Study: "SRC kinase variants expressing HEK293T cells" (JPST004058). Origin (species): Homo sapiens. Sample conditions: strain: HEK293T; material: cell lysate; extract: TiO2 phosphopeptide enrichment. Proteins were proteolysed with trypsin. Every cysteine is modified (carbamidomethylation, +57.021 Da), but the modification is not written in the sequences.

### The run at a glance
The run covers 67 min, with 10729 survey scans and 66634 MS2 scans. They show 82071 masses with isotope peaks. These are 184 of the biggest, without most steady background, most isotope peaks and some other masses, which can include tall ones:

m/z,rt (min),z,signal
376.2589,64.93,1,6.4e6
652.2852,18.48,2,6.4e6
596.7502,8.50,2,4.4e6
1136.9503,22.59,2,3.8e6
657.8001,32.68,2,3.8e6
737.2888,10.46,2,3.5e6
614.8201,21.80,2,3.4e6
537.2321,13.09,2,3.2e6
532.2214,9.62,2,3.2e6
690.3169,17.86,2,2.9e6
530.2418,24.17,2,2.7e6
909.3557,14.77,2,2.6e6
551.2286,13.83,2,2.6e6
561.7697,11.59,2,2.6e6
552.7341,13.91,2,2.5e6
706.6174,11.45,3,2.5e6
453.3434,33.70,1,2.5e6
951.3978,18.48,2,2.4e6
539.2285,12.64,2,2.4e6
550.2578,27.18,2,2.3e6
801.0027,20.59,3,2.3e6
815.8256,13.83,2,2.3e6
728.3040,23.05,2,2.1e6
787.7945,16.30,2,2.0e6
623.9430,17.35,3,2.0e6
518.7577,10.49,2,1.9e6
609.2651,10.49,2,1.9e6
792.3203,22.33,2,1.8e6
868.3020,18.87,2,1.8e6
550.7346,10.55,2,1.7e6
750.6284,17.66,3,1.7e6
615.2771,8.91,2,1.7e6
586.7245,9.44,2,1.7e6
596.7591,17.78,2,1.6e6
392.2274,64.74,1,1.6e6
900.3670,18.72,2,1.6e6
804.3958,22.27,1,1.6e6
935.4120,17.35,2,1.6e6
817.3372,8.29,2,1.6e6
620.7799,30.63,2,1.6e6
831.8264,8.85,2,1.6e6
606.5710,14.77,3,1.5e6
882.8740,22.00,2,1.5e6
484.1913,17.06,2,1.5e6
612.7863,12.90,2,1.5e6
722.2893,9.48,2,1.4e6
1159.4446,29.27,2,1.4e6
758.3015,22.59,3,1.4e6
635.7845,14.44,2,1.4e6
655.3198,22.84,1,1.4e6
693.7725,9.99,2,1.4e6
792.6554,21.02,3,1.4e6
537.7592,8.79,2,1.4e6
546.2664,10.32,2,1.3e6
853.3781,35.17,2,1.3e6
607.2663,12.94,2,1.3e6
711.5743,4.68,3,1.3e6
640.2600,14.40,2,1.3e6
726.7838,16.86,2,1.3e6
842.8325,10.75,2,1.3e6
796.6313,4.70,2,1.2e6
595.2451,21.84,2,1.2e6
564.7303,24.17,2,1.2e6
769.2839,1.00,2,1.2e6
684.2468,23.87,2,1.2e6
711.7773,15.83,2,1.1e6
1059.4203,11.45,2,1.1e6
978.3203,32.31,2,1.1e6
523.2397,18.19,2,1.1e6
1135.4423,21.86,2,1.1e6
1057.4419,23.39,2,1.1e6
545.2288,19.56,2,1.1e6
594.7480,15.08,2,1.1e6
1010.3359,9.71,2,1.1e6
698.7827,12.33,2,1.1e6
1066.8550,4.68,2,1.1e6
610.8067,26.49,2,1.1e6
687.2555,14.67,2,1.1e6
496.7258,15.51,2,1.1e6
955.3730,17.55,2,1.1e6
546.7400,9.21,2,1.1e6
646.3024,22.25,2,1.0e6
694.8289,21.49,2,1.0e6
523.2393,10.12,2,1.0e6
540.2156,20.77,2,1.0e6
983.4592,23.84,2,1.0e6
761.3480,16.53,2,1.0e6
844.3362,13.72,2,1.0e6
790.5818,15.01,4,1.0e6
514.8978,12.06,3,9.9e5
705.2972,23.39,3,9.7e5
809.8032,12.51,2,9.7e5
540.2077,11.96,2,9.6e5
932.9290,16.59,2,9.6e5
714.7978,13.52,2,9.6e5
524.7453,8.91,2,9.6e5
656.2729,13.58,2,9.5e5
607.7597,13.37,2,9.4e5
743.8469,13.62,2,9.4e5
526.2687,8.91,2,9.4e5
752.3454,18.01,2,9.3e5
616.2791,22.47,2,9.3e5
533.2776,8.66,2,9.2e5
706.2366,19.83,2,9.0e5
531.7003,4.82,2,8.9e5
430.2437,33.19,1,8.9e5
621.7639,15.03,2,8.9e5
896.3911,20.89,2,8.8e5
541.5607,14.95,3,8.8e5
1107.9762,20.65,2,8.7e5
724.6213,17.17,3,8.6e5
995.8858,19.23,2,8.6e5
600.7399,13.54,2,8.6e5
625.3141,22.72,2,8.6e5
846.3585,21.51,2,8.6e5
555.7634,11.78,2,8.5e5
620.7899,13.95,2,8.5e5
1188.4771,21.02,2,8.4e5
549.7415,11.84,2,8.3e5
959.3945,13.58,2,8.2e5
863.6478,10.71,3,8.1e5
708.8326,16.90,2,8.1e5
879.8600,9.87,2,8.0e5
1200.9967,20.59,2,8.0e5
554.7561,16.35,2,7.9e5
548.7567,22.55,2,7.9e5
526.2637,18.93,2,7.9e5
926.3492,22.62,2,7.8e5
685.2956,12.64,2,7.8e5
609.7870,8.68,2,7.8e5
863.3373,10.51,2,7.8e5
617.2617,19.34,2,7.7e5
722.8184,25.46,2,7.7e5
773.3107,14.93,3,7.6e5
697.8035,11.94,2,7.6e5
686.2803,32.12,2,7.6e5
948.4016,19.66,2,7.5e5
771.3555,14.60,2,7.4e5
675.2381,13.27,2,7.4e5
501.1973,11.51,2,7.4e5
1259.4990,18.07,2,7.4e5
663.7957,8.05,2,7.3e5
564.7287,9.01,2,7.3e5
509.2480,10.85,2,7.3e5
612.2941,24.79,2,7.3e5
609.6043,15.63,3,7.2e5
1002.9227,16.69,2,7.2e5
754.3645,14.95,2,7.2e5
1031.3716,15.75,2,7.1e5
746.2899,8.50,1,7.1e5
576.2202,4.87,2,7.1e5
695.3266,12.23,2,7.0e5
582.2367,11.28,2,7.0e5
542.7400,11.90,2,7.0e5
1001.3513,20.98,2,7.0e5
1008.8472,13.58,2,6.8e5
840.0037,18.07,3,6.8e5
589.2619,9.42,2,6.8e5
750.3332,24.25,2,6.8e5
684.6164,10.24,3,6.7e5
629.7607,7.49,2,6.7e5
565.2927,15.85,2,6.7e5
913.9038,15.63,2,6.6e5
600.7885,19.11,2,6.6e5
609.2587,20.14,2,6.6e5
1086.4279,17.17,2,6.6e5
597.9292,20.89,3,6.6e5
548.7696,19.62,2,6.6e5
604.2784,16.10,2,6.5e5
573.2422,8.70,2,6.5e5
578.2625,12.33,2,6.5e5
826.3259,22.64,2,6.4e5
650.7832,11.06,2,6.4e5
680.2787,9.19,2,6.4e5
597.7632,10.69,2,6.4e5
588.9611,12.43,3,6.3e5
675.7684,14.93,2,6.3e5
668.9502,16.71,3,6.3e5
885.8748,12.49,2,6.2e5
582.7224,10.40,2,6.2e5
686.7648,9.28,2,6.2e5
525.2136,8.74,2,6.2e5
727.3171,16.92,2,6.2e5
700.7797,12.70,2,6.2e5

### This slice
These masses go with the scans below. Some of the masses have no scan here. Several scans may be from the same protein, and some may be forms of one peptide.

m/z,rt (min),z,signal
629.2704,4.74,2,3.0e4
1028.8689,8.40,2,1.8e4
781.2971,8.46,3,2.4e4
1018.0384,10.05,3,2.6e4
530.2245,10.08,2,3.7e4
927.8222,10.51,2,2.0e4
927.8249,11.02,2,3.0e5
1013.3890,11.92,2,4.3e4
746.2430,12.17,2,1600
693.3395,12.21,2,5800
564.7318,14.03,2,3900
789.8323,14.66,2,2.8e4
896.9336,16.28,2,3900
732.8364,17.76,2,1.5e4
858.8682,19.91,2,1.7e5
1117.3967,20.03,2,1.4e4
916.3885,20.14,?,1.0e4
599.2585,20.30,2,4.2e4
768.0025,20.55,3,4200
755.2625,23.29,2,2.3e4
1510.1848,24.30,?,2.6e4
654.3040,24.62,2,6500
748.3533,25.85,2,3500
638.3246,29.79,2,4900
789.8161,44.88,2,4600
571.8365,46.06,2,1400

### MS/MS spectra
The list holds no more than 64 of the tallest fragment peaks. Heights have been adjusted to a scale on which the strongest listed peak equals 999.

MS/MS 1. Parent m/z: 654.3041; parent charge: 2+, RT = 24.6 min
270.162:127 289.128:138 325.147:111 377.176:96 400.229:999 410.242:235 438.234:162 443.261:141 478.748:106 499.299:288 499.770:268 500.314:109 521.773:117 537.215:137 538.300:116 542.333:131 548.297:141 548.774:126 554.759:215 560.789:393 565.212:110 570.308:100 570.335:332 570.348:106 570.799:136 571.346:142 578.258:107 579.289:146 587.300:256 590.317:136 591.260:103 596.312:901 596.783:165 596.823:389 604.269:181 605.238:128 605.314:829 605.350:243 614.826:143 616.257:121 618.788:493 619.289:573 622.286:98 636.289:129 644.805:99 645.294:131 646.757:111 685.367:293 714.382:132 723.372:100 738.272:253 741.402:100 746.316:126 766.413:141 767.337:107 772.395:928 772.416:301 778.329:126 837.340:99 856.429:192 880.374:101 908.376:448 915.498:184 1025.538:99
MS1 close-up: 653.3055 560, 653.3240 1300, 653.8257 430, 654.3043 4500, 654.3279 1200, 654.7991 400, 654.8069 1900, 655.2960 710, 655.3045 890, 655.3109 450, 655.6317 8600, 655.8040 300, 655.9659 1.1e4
Assignments: y3 +PQR (400.229) | y4 +V (499.299) | y5 +A (570.335) | y6 +D (685.367) | y7 +S (772.395) | y11++ (618.788) | b7 (738.272) | b9 +AV (908.376) | b4-H3PO4 (325.147) | b5-H3PO4 (438.234) | b6-H2O (605.238) | precursor-H3PO4++ (605.314) | precursor-H2O++ (645.294) | y11++ M+1 (619.289)
Top hit: APSS[Phospho]LSDAVPQR
Reliability: 0.60
Competing matches: APS[Phospho]SLSDAVPQR (0.40)
The peaks do not settle the modification site.
Protein: SURP and G-patch domain-containing protein 2 (SUGP2, Q8IX01)

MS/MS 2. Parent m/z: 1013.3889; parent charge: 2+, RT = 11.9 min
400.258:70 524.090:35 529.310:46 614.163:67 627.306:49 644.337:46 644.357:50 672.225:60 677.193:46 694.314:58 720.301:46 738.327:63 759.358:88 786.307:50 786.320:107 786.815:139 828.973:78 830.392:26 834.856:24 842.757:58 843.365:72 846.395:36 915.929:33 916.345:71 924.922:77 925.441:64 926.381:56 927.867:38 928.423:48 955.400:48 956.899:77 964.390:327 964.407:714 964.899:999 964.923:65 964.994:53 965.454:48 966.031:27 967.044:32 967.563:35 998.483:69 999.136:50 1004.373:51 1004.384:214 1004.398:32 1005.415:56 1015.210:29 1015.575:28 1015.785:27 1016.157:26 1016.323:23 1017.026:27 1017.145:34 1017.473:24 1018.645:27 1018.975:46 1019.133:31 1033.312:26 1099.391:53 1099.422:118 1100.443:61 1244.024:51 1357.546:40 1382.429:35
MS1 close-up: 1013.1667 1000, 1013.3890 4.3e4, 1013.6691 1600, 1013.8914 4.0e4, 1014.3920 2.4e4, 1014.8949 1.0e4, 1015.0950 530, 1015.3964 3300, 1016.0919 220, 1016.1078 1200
Assignments: y4 (529.310) | y5 +D (644.337) | y6 +D (759.358) | y13++ (786.320) | b12 (1382.429) | y5-NH3 (627.306) | b8-H3PO4 (830.392) | precursor-H3PO4++ (964.407) | precursor-H2O++ (1004.384) | y13++ M+1 (786.815)
Top hit: S[Phospho]SSISEEKGDS[Phospho]DDEKPR
Reliability: 0.30
Competing matches: S[Phospho]SSIS[Phospho]EEKGDSDDEKPR (0.25); SS[Phospho]SISEEKGDS[Phospho]DDEKPR (0.10); SSS[Phospho]ISEEKGDS[Phospho]DDEKPR (0.10)
The peaks do not settle the modification site.
Protein: Apoptotic chromatin condensation inducer in the nucleus (ACIN1, Q9UKV3), if the peptide is right

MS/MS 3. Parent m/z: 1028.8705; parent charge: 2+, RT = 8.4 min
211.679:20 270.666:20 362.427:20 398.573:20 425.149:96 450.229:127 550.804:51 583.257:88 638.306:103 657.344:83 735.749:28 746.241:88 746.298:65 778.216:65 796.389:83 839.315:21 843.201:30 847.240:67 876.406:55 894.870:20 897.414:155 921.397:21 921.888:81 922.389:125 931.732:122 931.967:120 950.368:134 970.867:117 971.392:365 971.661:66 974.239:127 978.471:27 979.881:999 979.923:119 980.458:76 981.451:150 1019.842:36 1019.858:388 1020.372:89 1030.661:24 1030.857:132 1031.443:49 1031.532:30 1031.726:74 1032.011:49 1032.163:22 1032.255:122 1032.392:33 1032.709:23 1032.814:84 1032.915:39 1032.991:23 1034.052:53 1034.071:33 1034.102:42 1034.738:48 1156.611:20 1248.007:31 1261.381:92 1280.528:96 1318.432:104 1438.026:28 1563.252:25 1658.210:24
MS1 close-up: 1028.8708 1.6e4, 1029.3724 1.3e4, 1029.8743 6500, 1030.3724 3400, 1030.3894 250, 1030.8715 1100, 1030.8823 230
Assignments: y4 (450.229) | y6 +ST (638.306) | y8 +GT (796.389) | y9 +T (897.414) | b3 +S[Phospho]RT (425.149) | b6 +GS[Phospho]E (778.216) | b8 +S[Phospho]S (1032.255) | b7-H3PO4 (847.240) | precursor-H3PO4++ (979.881) | precursor-H2O++ (1019.858) | precursor-NH3++ (1020.372)
Top hit: S[Phospho]RTGS[Phospho]ES[Phospho]SQTGTSTTSSR
Reliability: 0.40
Competing matches: S[Phospho]RT[Phospho]GSES[Phospho]SQTGTSTTSSR (0.15); S[Phospho]RTGS[Phospho]ESS[Phospho]QTGTSTTSSR (0.10); SRT[Phospho]GS[Phospho]ES[Phospho]SQTGTSTTSSR (0.10)
The peaks do not settle the modification site.
Protein: Eukaryotic translation initiation factor 4B (EIF4B, P23588), if the peptide is right

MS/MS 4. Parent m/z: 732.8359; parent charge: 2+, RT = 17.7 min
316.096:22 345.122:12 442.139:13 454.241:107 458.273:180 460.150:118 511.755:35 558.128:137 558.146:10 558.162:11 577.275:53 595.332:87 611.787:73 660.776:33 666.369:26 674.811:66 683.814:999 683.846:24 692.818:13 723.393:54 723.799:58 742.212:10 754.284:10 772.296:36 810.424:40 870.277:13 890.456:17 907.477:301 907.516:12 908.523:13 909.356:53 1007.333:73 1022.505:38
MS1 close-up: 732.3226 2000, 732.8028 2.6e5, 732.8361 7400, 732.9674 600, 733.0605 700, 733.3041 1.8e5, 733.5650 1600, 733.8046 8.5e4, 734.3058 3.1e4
Assignments: y4 (458.273) | precursor-H3PO4++ (683.846)
Top hit: AFVDLT[Phospho]LS[Phospho]PSVR
Reliability: 0.45
Protein: Solute carrier family 12 member 9 (SLC12A9, Q9BXP2), if the peptide is right

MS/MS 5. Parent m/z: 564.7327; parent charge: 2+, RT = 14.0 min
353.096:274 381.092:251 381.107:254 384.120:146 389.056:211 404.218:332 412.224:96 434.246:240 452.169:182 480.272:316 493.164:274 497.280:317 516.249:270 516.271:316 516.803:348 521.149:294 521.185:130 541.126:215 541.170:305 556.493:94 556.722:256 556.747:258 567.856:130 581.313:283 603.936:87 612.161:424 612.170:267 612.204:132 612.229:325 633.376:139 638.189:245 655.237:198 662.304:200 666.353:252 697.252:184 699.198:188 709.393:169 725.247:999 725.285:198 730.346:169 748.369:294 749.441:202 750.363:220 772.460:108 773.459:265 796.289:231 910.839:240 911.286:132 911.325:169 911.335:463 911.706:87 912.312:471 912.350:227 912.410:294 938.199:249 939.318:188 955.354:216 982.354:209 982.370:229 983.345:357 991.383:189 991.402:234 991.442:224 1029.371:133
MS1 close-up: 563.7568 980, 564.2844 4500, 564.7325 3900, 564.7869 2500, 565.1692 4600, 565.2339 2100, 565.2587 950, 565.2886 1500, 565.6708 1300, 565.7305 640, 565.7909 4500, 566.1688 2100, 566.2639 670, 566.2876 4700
Assignments: y4 (404.218) | y7 +CAI (748.369) | y8 +Y[Phospho] (991.402) | b2 +HY[Phospho] (381.092) | b3 +C (541.126) | b4 +A (612.161) | b5 +I (725.247) | b6 +A (796.289) | b7 +D (911.325) | b8 +A (982.354) | y7-H2O (730.346) | a2 (353.096) | a5 (697.252)
Top hit: HY[Phospho]CAIADAK
Reliability: 0.99
Protein: 1-phosphatidylinositol 4,5-bisphosphate phosphodiesterase gamma-2 (PLCG2, P16885)

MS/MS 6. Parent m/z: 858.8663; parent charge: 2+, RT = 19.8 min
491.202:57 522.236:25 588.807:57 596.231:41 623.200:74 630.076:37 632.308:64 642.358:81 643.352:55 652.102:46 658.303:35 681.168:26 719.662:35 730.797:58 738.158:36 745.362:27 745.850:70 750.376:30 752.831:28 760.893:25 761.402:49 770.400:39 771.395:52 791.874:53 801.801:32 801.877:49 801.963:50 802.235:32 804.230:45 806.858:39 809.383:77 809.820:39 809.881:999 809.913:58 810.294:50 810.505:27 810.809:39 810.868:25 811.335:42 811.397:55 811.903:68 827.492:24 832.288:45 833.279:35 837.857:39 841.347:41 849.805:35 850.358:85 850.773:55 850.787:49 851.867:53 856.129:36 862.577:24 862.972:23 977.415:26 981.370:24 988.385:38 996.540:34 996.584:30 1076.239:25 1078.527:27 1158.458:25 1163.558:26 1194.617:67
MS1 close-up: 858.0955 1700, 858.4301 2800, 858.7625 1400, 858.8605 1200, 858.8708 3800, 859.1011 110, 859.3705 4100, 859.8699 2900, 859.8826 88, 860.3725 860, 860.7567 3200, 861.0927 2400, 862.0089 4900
Assignments: y5 (642.358) | y6 +E (771.395) | y8 +PK (996.540) | y9 +S[Phospho] (1163.558) | y10-H3PO4 (1194.617) | y12-H2O++ (745.362) | y12-NH3++ (745.850) | b5-H3PO4 (623.200) | b8-H3PO4 (977.415) | precursor-H3PO4++ (809.881) | precursor-NH3++ (850.358)
Top hit: [Acetyl]-S[Phospho]KSES[Phospho]PKEPEQLR
Reliability: 0.55
Competing matches: [Acetyl]-SKS[Phospho]ES[Phospho]PKEPEQLR (0.30)
The peaks do not settle the modification site.
Protein: Heterogeneous nuclear ribonucleoprotein A1 (HNRNPA1, P09651) (or a close relative)

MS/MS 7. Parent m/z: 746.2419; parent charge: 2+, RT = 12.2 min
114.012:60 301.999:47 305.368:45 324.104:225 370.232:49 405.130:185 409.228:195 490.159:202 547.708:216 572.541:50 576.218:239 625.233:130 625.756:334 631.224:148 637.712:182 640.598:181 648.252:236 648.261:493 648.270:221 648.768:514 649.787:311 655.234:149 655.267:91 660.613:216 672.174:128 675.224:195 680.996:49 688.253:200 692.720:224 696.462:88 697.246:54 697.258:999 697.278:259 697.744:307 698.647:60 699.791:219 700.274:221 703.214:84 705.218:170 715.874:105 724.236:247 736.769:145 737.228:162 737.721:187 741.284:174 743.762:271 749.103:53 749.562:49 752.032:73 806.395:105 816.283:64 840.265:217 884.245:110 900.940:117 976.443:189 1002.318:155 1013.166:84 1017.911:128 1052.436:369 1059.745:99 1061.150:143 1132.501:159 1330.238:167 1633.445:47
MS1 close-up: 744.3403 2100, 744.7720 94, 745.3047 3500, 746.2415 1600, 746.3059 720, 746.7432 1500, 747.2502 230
Assignments: y7 (1002.318) | b4 (490.159) | y5-NH3 (655.234) | y6-H3PO4 (741.284) | precursor-H3PO4++ (697.258) | precursor-H2O++ (737.228) | precursor-NH3++ (737.721)
Top hit: DQDMYS[Phospho]DKS[Phospho]DK
Reliability: 0.35
Competing matches: DQDMY[Phospho]SDKS[Phospho]DK (0.20)
The peaks do not settle the modification site.
Protein: Oxysterol-binding protein-related protein 8 (OSBPL8, Q9BZF1), if the peptide is right

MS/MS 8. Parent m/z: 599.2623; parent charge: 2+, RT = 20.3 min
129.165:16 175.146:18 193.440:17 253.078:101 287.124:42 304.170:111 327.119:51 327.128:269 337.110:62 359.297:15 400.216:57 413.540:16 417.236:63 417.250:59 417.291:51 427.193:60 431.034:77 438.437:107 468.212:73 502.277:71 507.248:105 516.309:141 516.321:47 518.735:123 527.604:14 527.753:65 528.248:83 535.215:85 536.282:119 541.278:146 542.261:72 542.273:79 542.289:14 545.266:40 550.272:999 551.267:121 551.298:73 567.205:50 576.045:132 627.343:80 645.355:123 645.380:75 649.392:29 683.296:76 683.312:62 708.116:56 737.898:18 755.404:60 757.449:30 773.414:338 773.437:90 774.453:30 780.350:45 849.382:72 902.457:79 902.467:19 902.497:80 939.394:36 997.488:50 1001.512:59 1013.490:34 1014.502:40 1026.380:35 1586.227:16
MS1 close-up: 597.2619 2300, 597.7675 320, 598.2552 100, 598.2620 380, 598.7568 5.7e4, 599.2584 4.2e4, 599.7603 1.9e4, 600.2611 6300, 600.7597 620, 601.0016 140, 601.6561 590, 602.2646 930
Assignments: y4 (516.309) | y5 +E (645.355) | y6 +Q (773.414) | y7 +E (902.457) | y3-NH3 (400.216) | y5-H2O (627.343) | y6-H2O (755.404) | y8-NH3 (1013.490) | y8-NH3++ (507.248) | b3-H3PO4 (327.128) | b6-H3PO4 (683.296) | precursor-H3PO4++ (550.272) | y8-NH3 M+1 (1014.502)
Top hit: S[Phospho]QEQEVLER
Reliability: 0.99
Protein: Apoptotic chromatin condensation inducer in the nucleus (ACIN1, Q9UKV3)

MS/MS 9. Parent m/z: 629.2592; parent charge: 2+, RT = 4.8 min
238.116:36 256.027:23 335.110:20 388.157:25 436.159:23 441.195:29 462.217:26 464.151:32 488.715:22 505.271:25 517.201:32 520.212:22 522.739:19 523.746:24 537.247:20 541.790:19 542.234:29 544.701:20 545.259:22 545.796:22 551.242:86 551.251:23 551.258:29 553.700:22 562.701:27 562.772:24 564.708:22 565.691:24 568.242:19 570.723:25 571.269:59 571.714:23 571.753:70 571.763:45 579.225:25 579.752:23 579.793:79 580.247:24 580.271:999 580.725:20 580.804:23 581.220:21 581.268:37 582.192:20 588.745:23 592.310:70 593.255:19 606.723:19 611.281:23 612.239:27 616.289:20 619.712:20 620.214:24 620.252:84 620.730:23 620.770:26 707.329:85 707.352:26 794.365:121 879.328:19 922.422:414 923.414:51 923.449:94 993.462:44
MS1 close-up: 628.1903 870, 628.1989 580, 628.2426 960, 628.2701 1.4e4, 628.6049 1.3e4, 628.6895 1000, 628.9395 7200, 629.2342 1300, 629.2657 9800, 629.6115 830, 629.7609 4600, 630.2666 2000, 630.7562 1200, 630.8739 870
Assignments: y4 (505.271) | y5 +S (592.310) | y6 +D (707.329) | y7 +S (794.365) | y8 +Q (922.422) | y9 +A (993.462) | b4 (464.151) | y9-NH3++ (488.715) | y10-NH3++ (537.247) | b3-H3PO4 (238.116) | b6-H3PO4 (568.242) | a4 (436.159) | precursor-H3PO4++ (580.271) | precursor-H2O++ (620.252)
Top hit: S[Phospho]PAQSDSTTQR
Reliability: 0.99
Protein: AF4/FMR2 family member 4 (AFF4, Q9UHB7)

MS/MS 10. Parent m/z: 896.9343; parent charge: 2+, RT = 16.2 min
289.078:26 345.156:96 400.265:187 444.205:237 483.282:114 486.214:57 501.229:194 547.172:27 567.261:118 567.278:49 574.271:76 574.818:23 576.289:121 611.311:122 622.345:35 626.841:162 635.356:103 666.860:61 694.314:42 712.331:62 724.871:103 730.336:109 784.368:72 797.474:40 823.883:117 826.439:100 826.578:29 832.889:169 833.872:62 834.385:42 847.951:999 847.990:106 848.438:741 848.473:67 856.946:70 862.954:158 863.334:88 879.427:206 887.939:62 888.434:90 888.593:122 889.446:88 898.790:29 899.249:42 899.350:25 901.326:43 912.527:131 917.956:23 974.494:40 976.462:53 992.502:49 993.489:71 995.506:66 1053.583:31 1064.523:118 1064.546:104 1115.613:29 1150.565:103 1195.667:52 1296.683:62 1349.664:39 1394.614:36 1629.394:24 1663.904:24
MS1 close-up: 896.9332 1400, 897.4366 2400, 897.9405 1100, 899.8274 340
Assignments: y12 (1349.664) | b4 (444.205) | b5 +G (501.229) | b11 (1150.565) | b6-H2O (611.311) | b11-NH3++ (567.278) | precursor-H2O++ (887.939) | precursor-NH3++ (888.434)
Top hit: IDSQGKHEIAAEHSDR
Reliability: 0.60
Protein: Coiled-coil domain-containing protein 191 (CCDC191, Q8NCU4), if the peptide is right

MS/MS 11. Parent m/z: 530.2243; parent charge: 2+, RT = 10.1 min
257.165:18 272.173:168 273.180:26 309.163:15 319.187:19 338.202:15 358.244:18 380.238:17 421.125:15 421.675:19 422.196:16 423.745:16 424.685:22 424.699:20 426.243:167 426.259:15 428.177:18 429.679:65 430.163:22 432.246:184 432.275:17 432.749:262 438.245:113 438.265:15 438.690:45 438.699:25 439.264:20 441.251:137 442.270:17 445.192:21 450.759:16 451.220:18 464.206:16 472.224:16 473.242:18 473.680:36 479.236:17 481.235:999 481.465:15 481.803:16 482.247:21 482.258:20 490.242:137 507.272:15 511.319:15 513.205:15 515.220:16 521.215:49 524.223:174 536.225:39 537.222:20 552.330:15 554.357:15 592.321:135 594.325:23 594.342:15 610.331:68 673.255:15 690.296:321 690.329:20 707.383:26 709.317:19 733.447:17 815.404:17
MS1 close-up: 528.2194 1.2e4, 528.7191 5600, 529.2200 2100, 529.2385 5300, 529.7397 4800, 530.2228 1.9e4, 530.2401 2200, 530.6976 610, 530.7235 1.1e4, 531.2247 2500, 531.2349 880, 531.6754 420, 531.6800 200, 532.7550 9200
Assignments: y2 +PR (272.173) | y4 +PS[Phospho] (536.225) | y6++ +RS[Phospho] (430.163) | y7++ +S (473.680) | b4 (524.223) | y4-H3PO4 (438.245) | y7-H3PO4++ (424.699) | b4-H3PO4 (426.243) | b6-H3PO4 (690.296) | precursor-H3PO4++ (481.235) | precursor-H2O++ (521.215)
Top hit: LSRS[Phospho]PS[Phospho]PR
Reliability: 0.80
Protein: Serine/arginine-rich splicing factor 11 (SRSF11, Q05519), if the peptide is right

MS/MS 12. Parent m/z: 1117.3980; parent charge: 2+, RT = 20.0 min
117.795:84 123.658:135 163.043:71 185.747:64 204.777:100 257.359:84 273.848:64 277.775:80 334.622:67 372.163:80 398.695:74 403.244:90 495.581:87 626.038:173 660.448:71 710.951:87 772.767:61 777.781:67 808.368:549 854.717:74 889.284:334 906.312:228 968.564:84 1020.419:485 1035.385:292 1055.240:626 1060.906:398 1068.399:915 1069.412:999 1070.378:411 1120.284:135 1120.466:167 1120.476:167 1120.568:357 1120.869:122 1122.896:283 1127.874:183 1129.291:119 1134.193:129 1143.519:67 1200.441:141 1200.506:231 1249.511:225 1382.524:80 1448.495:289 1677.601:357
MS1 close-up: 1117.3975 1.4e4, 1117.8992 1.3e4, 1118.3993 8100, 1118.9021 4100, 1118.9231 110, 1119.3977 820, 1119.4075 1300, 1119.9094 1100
Assignments: y7 (906.312) | y8 +E (1035.385) | b8 (1070.378) | y7-NH3 (889.284) | precursor-H3PO4++ (1068.399)
Top hit: [Gln->pyro-Glu]-QVTRDY[Phospho]DEEEQGY[Phospho]DSEK
Reliability: 0.55
Protein: Serine/arginine-rich splicing factor 11 (SRSF11, Q05519), if the peptide is right

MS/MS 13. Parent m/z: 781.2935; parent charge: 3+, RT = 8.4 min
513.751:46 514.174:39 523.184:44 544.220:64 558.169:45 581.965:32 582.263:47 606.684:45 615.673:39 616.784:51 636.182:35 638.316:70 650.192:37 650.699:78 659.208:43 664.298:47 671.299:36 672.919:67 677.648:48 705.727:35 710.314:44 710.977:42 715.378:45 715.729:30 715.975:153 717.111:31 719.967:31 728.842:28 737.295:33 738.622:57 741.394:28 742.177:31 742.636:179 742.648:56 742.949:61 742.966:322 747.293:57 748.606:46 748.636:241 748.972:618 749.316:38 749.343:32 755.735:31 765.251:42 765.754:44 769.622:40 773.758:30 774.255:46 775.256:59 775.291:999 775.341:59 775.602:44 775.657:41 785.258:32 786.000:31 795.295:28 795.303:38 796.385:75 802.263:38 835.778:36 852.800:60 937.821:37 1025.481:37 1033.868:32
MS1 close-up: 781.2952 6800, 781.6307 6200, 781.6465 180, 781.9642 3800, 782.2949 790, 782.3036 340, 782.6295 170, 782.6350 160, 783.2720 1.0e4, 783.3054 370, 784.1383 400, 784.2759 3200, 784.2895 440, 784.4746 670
Assignments: y6 (638.316) | y8 +GT (796.385) | y10 +QT (1025.481) | b9++ (615.673) | b10++ +S (659.208) | b12++ +QT (773.758) | b13++ +G (802.263) | b14++ +T (852.800) | b6-H3PO4 (749.316) | b8-H3PO4++ (523.184) | b9-H2O++ (606.684) | b10-H2O++ (650.192) | b10-NH3++ (650.699) | b12-NH3++ (765.251) | b16-H2O++ (937.821) | precursor-H3PO4+++ (748.636) | precursor-H2O+++ (775.291) | precursor-H3PO4+++ M+1 (748.972) | b12-NH3++ M+1 (765.754) | b12++ M+1 (774.255)
Top hit: ERS[Phospho]RT[Phospho]GS[Phospho]ESSQTGTSTTSSR
Reliability: 0.30
Competing matches: ERS[Phospho]RTGS[Phospho]ESS[Phospho]QTGTSTTSSR (0.05); ERS[Phospho]RTGS[Phospho]ES[Phospho]SQTGTSTTSSR (0.05)
The peaks do not settle the modification site.
Protein: Eukaryotic translation initiation factor 4B (EIF4B, P23588), if the peptide is right

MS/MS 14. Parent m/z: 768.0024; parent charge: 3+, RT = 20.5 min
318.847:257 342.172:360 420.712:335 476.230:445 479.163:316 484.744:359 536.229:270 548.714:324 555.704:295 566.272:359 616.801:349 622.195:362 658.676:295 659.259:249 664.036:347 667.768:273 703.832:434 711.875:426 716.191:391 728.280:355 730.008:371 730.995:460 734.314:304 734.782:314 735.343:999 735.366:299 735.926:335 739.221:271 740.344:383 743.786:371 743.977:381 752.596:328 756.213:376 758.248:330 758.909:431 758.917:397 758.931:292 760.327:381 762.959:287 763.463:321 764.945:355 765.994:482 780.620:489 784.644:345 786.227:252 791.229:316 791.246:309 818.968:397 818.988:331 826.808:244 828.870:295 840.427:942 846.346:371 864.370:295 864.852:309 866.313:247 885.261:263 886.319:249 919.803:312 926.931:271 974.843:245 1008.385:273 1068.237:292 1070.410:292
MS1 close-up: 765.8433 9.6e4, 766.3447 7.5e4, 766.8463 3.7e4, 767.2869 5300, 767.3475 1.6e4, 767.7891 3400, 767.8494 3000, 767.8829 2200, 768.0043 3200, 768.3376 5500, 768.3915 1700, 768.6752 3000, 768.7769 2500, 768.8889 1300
Assignments: y8 (840.427) | y8++ (420.712) | y9++ +Q (484.744) | y10++ +Y (566.272) | y11++ +T (616.801) | b9++ (479.163) | b10 +I (1070.410) | b12++ +TY (667.768) | y9-NH3++ (476.230) | b12-NH3++ (659.259) | b16-H2O++ (864.370) | b16-NH3++ (864.852) | precursor-H3PO4+++ (735.343)
Top hit: RAGSSGNS[Phospho]CITYQPSVSGEHK
Reliability: 0.40
Competing matches: RAGS[Phospho]SGNSCITYQPSVSGEHK (0.25); RAGSS[Phospho]GNSCITYQPSVSGEHK (0.25)
The peaks do not settle the modification site.
Protein: Phosphatidylinositol 4-phosphate 5-kinase type-1 alpha (PIP5K1A, Q99755)

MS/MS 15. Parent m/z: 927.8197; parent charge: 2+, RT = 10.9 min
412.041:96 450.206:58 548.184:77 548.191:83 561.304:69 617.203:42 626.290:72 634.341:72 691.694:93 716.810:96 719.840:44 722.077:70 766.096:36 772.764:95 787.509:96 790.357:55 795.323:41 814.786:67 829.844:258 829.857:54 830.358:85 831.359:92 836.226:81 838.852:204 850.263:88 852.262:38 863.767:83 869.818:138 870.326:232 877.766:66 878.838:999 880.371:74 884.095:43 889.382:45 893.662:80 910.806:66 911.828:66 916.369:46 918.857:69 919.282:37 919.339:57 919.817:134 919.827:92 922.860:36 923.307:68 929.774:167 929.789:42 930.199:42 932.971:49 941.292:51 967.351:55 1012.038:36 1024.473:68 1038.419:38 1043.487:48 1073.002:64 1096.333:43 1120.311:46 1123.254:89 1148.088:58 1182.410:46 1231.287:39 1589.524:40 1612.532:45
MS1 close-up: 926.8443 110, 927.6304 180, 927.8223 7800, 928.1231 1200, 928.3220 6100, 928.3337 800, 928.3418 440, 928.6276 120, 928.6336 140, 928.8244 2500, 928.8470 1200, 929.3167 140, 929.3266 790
Assignments: y6 (626.290) | y9 +SSS[Phospho] (967.351) | y16 (1612.532) | precursor-H3PO4++ (878.838)
Top hit: NQGGY[Phospho]GGSSSSS[Phospho]SYGSGR
Reliability: 0.15
Competing matches: NQGGY[Phospho]GGSSS[Phospho]SSSYGSGR (0.05); NQGGY[Phospho]GGSSSS[Phospho]SSYGSGR (0.05); NQGGYGGS[Phospho]SSSS[Phospho]SYGSGR (0.05)
The peaks do not settle the modification site.
Protein: Heterogeneous nuclear ribonucleoprotein A1 (HNRNPA1, P09651) (or a close relative), if the peptide is right

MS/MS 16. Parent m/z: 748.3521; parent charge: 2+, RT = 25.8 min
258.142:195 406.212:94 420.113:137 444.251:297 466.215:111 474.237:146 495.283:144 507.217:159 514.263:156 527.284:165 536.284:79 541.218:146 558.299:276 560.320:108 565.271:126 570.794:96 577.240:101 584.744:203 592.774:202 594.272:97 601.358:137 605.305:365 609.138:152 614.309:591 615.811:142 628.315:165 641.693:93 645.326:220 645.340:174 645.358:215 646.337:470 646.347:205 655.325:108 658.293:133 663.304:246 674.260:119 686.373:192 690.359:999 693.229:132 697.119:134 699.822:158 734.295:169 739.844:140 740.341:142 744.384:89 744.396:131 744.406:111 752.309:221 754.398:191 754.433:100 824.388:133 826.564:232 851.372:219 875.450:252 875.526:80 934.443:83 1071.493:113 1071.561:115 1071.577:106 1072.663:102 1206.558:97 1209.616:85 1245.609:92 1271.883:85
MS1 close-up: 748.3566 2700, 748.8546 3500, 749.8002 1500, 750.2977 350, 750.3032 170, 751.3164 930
Assignments: y4 (444.251) | y5 +N (558.299) | y6 +S (645.326) | y7 +V (744.396) | y8 +M (875.450) | y10 +PV (1071.561) | y10++ (536.284) | y12++ +SS[Phospho] (663.304) | b3 +VAS (258.142) | b7 (752.309) | b8 +V (851.372) | y6-NH3 (628.315) | y10-H2O++ (527.284) | y11-H3PO4++ (570.794) | y12-H3PO4++ (614.309) | b7-H2O (734.295) | precursor-NH3++ (739.844) | precursor-NH3++ M+1 (740.341)
Top hit: VASS[Phospho]PVMVSNPATR
Reliability: 0.98
Protein: Host cell factor 1 (HCFC1, P51610)

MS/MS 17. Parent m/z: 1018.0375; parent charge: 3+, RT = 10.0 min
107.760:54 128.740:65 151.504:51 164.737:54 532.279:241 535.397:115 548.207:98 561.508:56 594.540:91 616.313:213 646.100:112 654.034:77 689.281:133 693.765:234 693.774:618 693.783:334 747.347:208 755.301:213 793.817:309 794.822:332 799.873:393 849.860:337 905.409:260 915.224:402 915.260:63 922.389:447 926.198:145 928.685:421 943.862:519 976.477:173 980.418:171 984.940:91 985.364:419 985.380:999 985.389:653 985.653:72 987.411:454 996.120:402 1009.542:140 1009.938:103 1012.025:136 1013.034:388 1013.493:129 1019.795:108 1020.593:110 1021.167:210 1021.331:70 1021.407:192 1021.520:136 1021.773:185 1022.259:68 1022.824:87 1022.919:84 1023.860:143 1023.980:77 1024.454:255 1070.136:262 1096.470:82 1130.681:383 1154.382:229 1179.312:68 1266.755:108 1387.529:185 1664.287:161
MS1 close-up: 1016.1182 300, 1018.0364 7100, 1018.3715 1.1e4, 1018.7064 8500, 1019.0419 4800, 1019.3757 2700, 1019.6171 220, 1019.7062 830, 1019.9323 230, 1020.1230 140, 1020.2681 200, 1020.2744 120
Assignments: -
Top hit: not identified

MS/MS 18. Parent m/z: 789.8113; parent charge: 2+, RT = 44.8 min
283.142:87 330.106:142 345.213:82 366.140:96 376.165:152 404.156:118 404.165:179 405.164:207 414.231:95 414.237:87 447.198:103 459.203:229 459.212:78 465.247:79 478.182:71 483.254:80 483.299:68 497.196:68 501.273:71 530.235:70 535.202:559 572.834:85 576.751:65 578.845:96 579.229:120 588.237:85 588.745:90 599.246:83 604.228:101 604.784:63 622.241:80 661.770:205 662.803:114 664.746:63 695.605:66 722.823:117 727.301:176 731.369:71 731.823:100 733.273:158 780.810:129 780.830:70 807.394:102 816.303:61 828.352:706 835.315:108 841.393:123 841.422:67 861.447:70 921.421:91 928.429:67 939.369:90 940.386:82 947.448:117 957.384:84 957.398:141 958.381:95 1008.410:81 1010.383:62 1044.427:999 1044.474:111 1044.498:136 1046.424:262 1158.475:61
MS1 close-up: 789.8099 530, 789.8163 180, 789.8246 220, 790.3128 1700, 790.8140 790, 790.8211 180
Assignments: y3 +EDL (376.165) | b6 (816.303) | precursor-H2O++ (780.810)
Top hit: CCRSHDLCNEDL
Reliability: 0.35
Protein: Prostate and testis expressed protein 1 (PATE1, Q8WXA2), if the peptide is right

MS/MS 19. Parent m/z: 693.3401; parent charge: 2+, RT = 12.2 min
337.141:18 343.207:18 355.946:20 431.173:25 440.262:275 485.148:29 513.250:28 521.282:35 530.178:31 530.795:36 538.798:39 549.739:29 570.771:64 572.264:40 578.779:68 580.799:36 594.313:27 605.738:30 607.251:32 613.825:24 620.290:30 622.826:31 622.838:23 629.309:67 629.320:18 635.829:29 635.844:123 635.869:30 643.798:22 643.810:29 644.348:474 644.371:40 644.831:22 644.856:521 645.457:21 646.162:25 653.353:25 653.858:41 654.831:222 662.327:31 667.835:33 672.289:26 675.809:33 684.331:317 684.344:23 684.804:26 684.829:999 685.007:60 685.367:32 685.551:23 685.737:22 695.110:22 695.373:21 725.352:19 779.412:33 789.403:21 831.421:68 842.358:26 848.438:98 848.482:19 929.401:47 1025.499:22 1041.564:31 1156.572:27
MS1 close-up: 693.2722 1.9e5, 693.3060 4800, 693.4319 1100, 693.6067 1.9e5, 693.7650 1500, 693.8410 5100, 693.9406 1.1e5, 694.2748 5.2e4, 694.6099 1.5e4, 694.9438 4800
Assignments: y3 +PAR (343.207) | y4 +P (440.262) | y5 +S[Phospho] (607.251) | y10 (1156.572) | y10++ (578.779) | y11++ +T (629.309) | b7 (779.412) | b10++ +S[Phospho]PP (570.771) | b8-H3PO4 (848.438) | b8-NH3 (929.401) | precursor-H3PO4++ (644.348) | precursor-H2O++ (684.331) | precursor-NH3++ (684.829)
Top hit: QTPPARQS[Phospho]PPAR
Reliability: 0.99
Protein: Melanoma-associated antigen D1 (MAGED1, Q9Y5V3)

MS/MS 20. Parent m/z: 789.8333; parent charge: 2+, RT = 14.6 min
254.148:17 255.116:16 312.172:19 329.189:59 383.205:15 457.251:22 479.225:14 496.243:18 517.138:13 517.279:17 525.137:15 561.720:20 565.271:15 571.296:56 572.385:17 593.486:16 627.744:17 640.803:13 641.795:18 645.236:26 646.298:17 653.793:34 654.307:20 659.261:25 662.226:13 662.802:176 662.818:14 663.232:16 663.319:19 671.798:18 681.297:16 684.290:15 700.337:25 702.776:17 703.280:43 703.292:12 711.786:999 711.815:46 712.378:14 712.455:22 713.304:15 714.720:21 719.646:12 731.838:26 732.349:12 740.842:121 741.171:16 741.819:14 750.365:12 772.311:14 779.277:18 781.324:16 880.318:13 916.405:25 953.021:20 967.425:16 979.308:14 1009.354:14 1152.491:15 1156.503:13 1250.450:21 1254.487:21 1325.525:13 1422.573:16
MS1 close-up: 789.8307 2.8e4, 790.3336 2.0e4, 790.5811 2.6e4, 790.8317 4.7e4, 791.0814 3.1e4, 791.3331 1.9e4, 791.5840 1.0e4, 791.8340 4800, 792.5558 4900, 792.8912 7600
Assignments: y3 +PGR (329.189) | y4 +Q (457.251) | y6 +GG (571.296) | y7 +E (700.337) | y9 +DT (916.405) | y12 +GNS[Phospho] (1254.487) | y12++ (627.744) | y13 +A (1325.525) | y14 +P (1422.573) | y14++ (711.786) | b3 +GVP (254.148) | b6 +AGN (496.243) | b13 (1250.450) | y3-NH3 (312.172) | y12-H3PO4 (1156.503) | y14-H3PO4++ (662.802) | y14-H2O++ (702.776) | y14-NH3++ (703.280) | b6-NH3 (479.225) | b7-H3PO4 (565.271) | b7-H2O (645.236) | b11-H3PO4 (967.425) | b13-H3PO4 (1152.491) | precursor-H3PO4++ (740.842) | precursor-NH3++ (781.324)
Top hit: GVPAGNS[Phospho]DTEGGQPGR
Reliability: 0.98
Protein: Apoptotic chromatin condensation inducer in the nucleus (ACIN1, Q9UKV3)

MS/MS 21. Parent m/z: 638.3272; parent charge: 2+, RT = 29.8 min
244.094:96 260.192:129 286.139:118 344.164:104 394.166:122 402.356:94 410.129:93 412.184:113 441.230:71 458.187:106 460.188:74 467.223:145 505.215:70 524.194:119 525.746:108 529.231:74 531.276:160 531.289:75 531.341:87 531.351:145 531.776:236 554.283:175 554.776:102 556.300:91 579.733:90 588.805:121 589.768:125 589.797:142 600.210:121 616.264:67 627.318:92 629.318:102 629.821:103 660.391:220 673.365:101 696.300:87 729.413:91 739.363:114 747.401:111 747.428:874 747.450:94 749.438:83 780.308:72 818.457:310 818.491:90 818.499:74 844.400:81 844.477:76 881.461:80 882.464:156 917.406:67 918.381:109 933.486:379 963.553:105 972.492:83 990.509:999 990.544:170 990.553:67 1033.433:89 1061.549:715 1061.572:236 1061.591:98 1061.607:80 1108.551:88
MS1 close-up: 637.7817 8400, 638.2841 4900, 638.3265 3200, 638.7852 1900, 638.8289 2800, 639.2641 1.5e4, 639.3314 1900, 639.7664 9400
Assignments: y2 +LK (260.192) | y5 +SAL (531.351) | y6 +E (660.391) | y7 +S (747.428) | y8 +A (818.457) | y9 +D (933.486) | y10 +G (990.509) | y11 +A (1061.549) | y11++ (531.276) | b3 +DVA (286.139) | b5 +GD (458.187) | b6 +A (529.231) | b7 +S (616.264) | y7-H2O (729.413) | y10-H2O (972.492) | precursor-H2O++ (629.318) | precursor-NH3++ (629.821) | internal AGD (244.094)
Top hit: DVAGDASESALLK
Reliability: 0.99
Protein: Sodium/potassium-transporting ATPase subunit alpha-3 (ATP1A3, P13637)

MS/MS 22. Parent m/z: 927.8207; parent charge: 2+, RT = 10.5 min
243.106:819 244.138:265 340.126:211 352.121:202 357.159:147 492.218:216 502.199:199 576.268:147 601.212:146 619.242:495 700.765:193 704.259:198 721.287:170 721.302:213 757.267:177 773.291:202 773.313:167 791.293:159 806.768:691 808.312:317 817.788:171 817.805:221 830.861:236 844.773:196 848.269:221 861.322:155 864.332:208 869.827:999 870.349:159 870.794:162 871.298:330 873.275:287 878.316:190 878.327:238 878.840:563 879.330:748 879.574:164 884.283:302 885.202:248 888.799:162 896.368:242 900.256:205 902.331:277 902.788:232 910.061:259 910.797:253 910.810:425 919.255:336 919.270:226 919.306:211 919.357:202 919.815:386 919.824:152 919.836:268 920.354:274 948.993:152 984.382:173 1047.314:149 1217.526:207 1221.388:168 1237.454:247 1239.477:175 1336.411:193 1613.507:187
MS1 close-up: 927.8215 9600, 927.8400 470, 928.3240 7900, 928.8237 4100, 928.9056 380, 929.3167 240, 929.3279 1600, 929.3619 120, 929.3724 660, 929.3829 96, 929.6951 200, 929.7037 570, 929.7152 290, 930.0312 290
Assignments: y9 (1047.314) | y11 +SS (1221.388) | y16++ (806.768) | y17++ +Q (870.794) | b2 +NQ (243.106) | b8 (721.287) | b9 +S (808.312) | y5-H3PO4 (601.212) | y13-H3PO4 (1237.454) | y14-H3PO4++ (700.765) | b4-NH3 (340.126) | b5-H2O (502.199) | b8-NH3 (704.259) | b9-NH3 (791.293) | b10-NH3 (878.327) | precursor-H3PO4++ (878.840) | precursor-NH3++ (919.306) | y17++ M+1 (871.298) | precursor-NH3++ M+1 (919.815)
Top hit: NQGGYGGSSSSSSY[Phospho]GS[Phospho]GR
Reliability: 0.40
Competing matches: NQGGYGGSSSSS[Phospho]SYGS[Phospho]GR (0.10); NQGGYGGSSSSSS[Phospho]YGS[Phospho]GR (0.05); NQGGYGGSSSSSS[Phospho]Y[Phospho]GSGR (0.05)
The peaks do not settle the modification site.
Protein: Heterogeneous nuclear ribonucleoprotein A1 (HNRNPA1, P09651) (or a close relative), if the peptide is right

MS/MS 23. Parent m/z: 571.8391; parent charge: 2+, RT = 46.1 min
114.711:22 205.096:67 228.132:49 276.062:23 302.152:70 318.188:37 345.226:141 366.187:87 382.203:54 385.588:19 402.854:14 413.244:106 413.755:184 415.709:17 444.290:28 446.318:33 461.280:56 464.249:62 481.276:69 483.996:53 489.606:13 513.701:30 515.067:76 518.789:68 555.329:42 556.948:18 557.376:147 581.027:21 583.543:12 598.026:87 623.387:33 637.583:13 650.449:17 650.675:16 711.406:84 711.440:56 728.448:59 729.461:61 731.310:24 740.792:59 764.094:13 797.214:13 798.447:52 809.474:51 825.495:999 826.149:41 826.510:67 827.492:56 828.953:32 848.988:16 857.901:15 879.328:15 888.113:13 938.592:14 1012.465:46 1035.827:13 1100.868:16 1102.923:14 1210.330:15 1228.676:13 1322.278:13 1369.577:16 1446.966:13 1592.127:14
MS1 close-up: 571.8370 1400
Assignments: y3 +GIR (345.226) | y4 +V (444.290) | y5 +L (557.376) | y7 +GN (728.448) | y8 +P (825.495) | y8++ (413.244) | y9 +L (938.592) | b2 +GF (205.096) | b8 (798.447) | y7-NH3 (711.406) | y9-NH3++ (461.280) | internal NL (228.132) | internal PGNLV (481.276)
Top hit: GFLPGNLVGIR
Reliability: 0.99
Protein: Sodium/potassium-transporting ATPase subunit alpha-3 (ATP1A3, P13637)

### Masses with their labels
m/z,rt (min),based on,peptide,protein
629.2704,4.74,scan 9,S[Phospho]PAQSDSTTQR,AFF4
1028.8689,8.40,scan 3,S[Phospho]RTGS[Phospho]ES[Phospho]SQTGTSTTSSR (only a guess),"EIF4B, if the peptide is right"
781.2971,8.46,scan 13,ERS[Phospho]RT[Phospho]GS[Phospho]ESSQTGTSTTSSR (only a guess),"EIF4B, if the peptide is right"
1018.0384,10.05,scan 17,not assigned,-
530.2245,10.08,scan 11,LSRS[Phospho]PS[Phospho]PR (uncertain),"SRSF11, if the peptide is right"
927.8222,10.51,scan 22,NQGGYGGSSSSSSY[Phospho]GS[Phospho]GR (only a guess),"HNRNPA1 (or a close relative), if the peptide is right"
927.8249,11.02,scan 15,NQGGY[Phospho]GGSSSSS[Phospho]SYGSGR (only a guess),"HNRNPA1 (or a close relative), if the peptide is right"
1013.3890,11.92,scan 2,S[Phospho]SSISEEKGDS[Phospho]DDEKPR (only a guess),"ACIN1, if the peptide is right"
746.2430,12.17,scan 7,DQDMYS[Phospho]DKS[Phospho]DK (only a guess),"OSBPL8, if the peptide is right"
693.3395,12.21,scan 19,QTPPARQS[Phospho]PPAR,MAGED1
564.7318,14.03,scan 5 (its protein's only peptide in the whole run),HY[Phospho]CAIADAK,PLCG2 (rests on one peptide)
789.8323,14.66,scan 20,GVPAGNS[Phospho]DTEGGQPGR,ACIN1
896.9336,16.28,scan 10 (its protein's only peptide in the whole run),IDSQGKHEIAAEHSDR (uncertain),"CCDC191, if the peptide is right (rests on one peptide)"
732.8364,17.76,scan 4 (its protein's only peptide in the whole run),AFVDLT[Phospho]LS[Phospho]PSVR (only a guess),"SLC12A9, if the peptide is right (rests on one peptide)"
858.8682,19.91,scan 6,[Acetyl]-S[Phospho]KSES[Phospho]PKEPEQLR (site uncertain),HNRNPA1 (or a close relative)
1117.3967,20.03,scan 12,[Gln->pyro-Glu]-QVTRDY[Phospho]DEEEQGY[Phospho]DSEK (uncertain),"SRSF11, if the peptide is right"
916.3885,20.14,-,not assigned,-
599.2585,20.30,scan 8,S[Phospho]QEQEVLER,ACIN1
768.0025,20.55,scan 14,RAGSSGNS[Phospho]CITYQPSVSGEHK (site uncertain),PIP5K1A
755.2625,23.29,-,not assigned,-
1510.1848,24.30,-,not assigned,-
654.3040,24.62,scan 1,APSS[Phospho]LSDAVPQR (site uncertain),SUGP2
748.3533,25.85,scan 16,VASS[Phospho]PVMVSNPATR,HCFC1
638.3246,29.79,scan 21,DVAGDASESALLK,ATP1A3
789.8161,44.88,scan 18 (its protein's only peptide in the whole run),CCRSHDLCNEDL (only a guess),"PATE1, if the peptide is right (rests on one peptide)"
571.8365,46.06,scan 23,GFLPGNLVGIR,ATP1A3

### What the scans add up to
- Scans 8 and 20: 2 peptides of Apoptotic chromatin condensation inducer in the nucleus (ACIN1, Q9UKV3). These scans cover residues 328-336 and 832-847 of its 1341 residues. Scan 2 may belong here too.
- Scans 21 and 23: 2 peptides of Sodium/potassium-transporting ATPase subunit alpha-3 (ATP1A3, P13637). These scans cover residues 436-448 and 867-877 of its 1013 residues.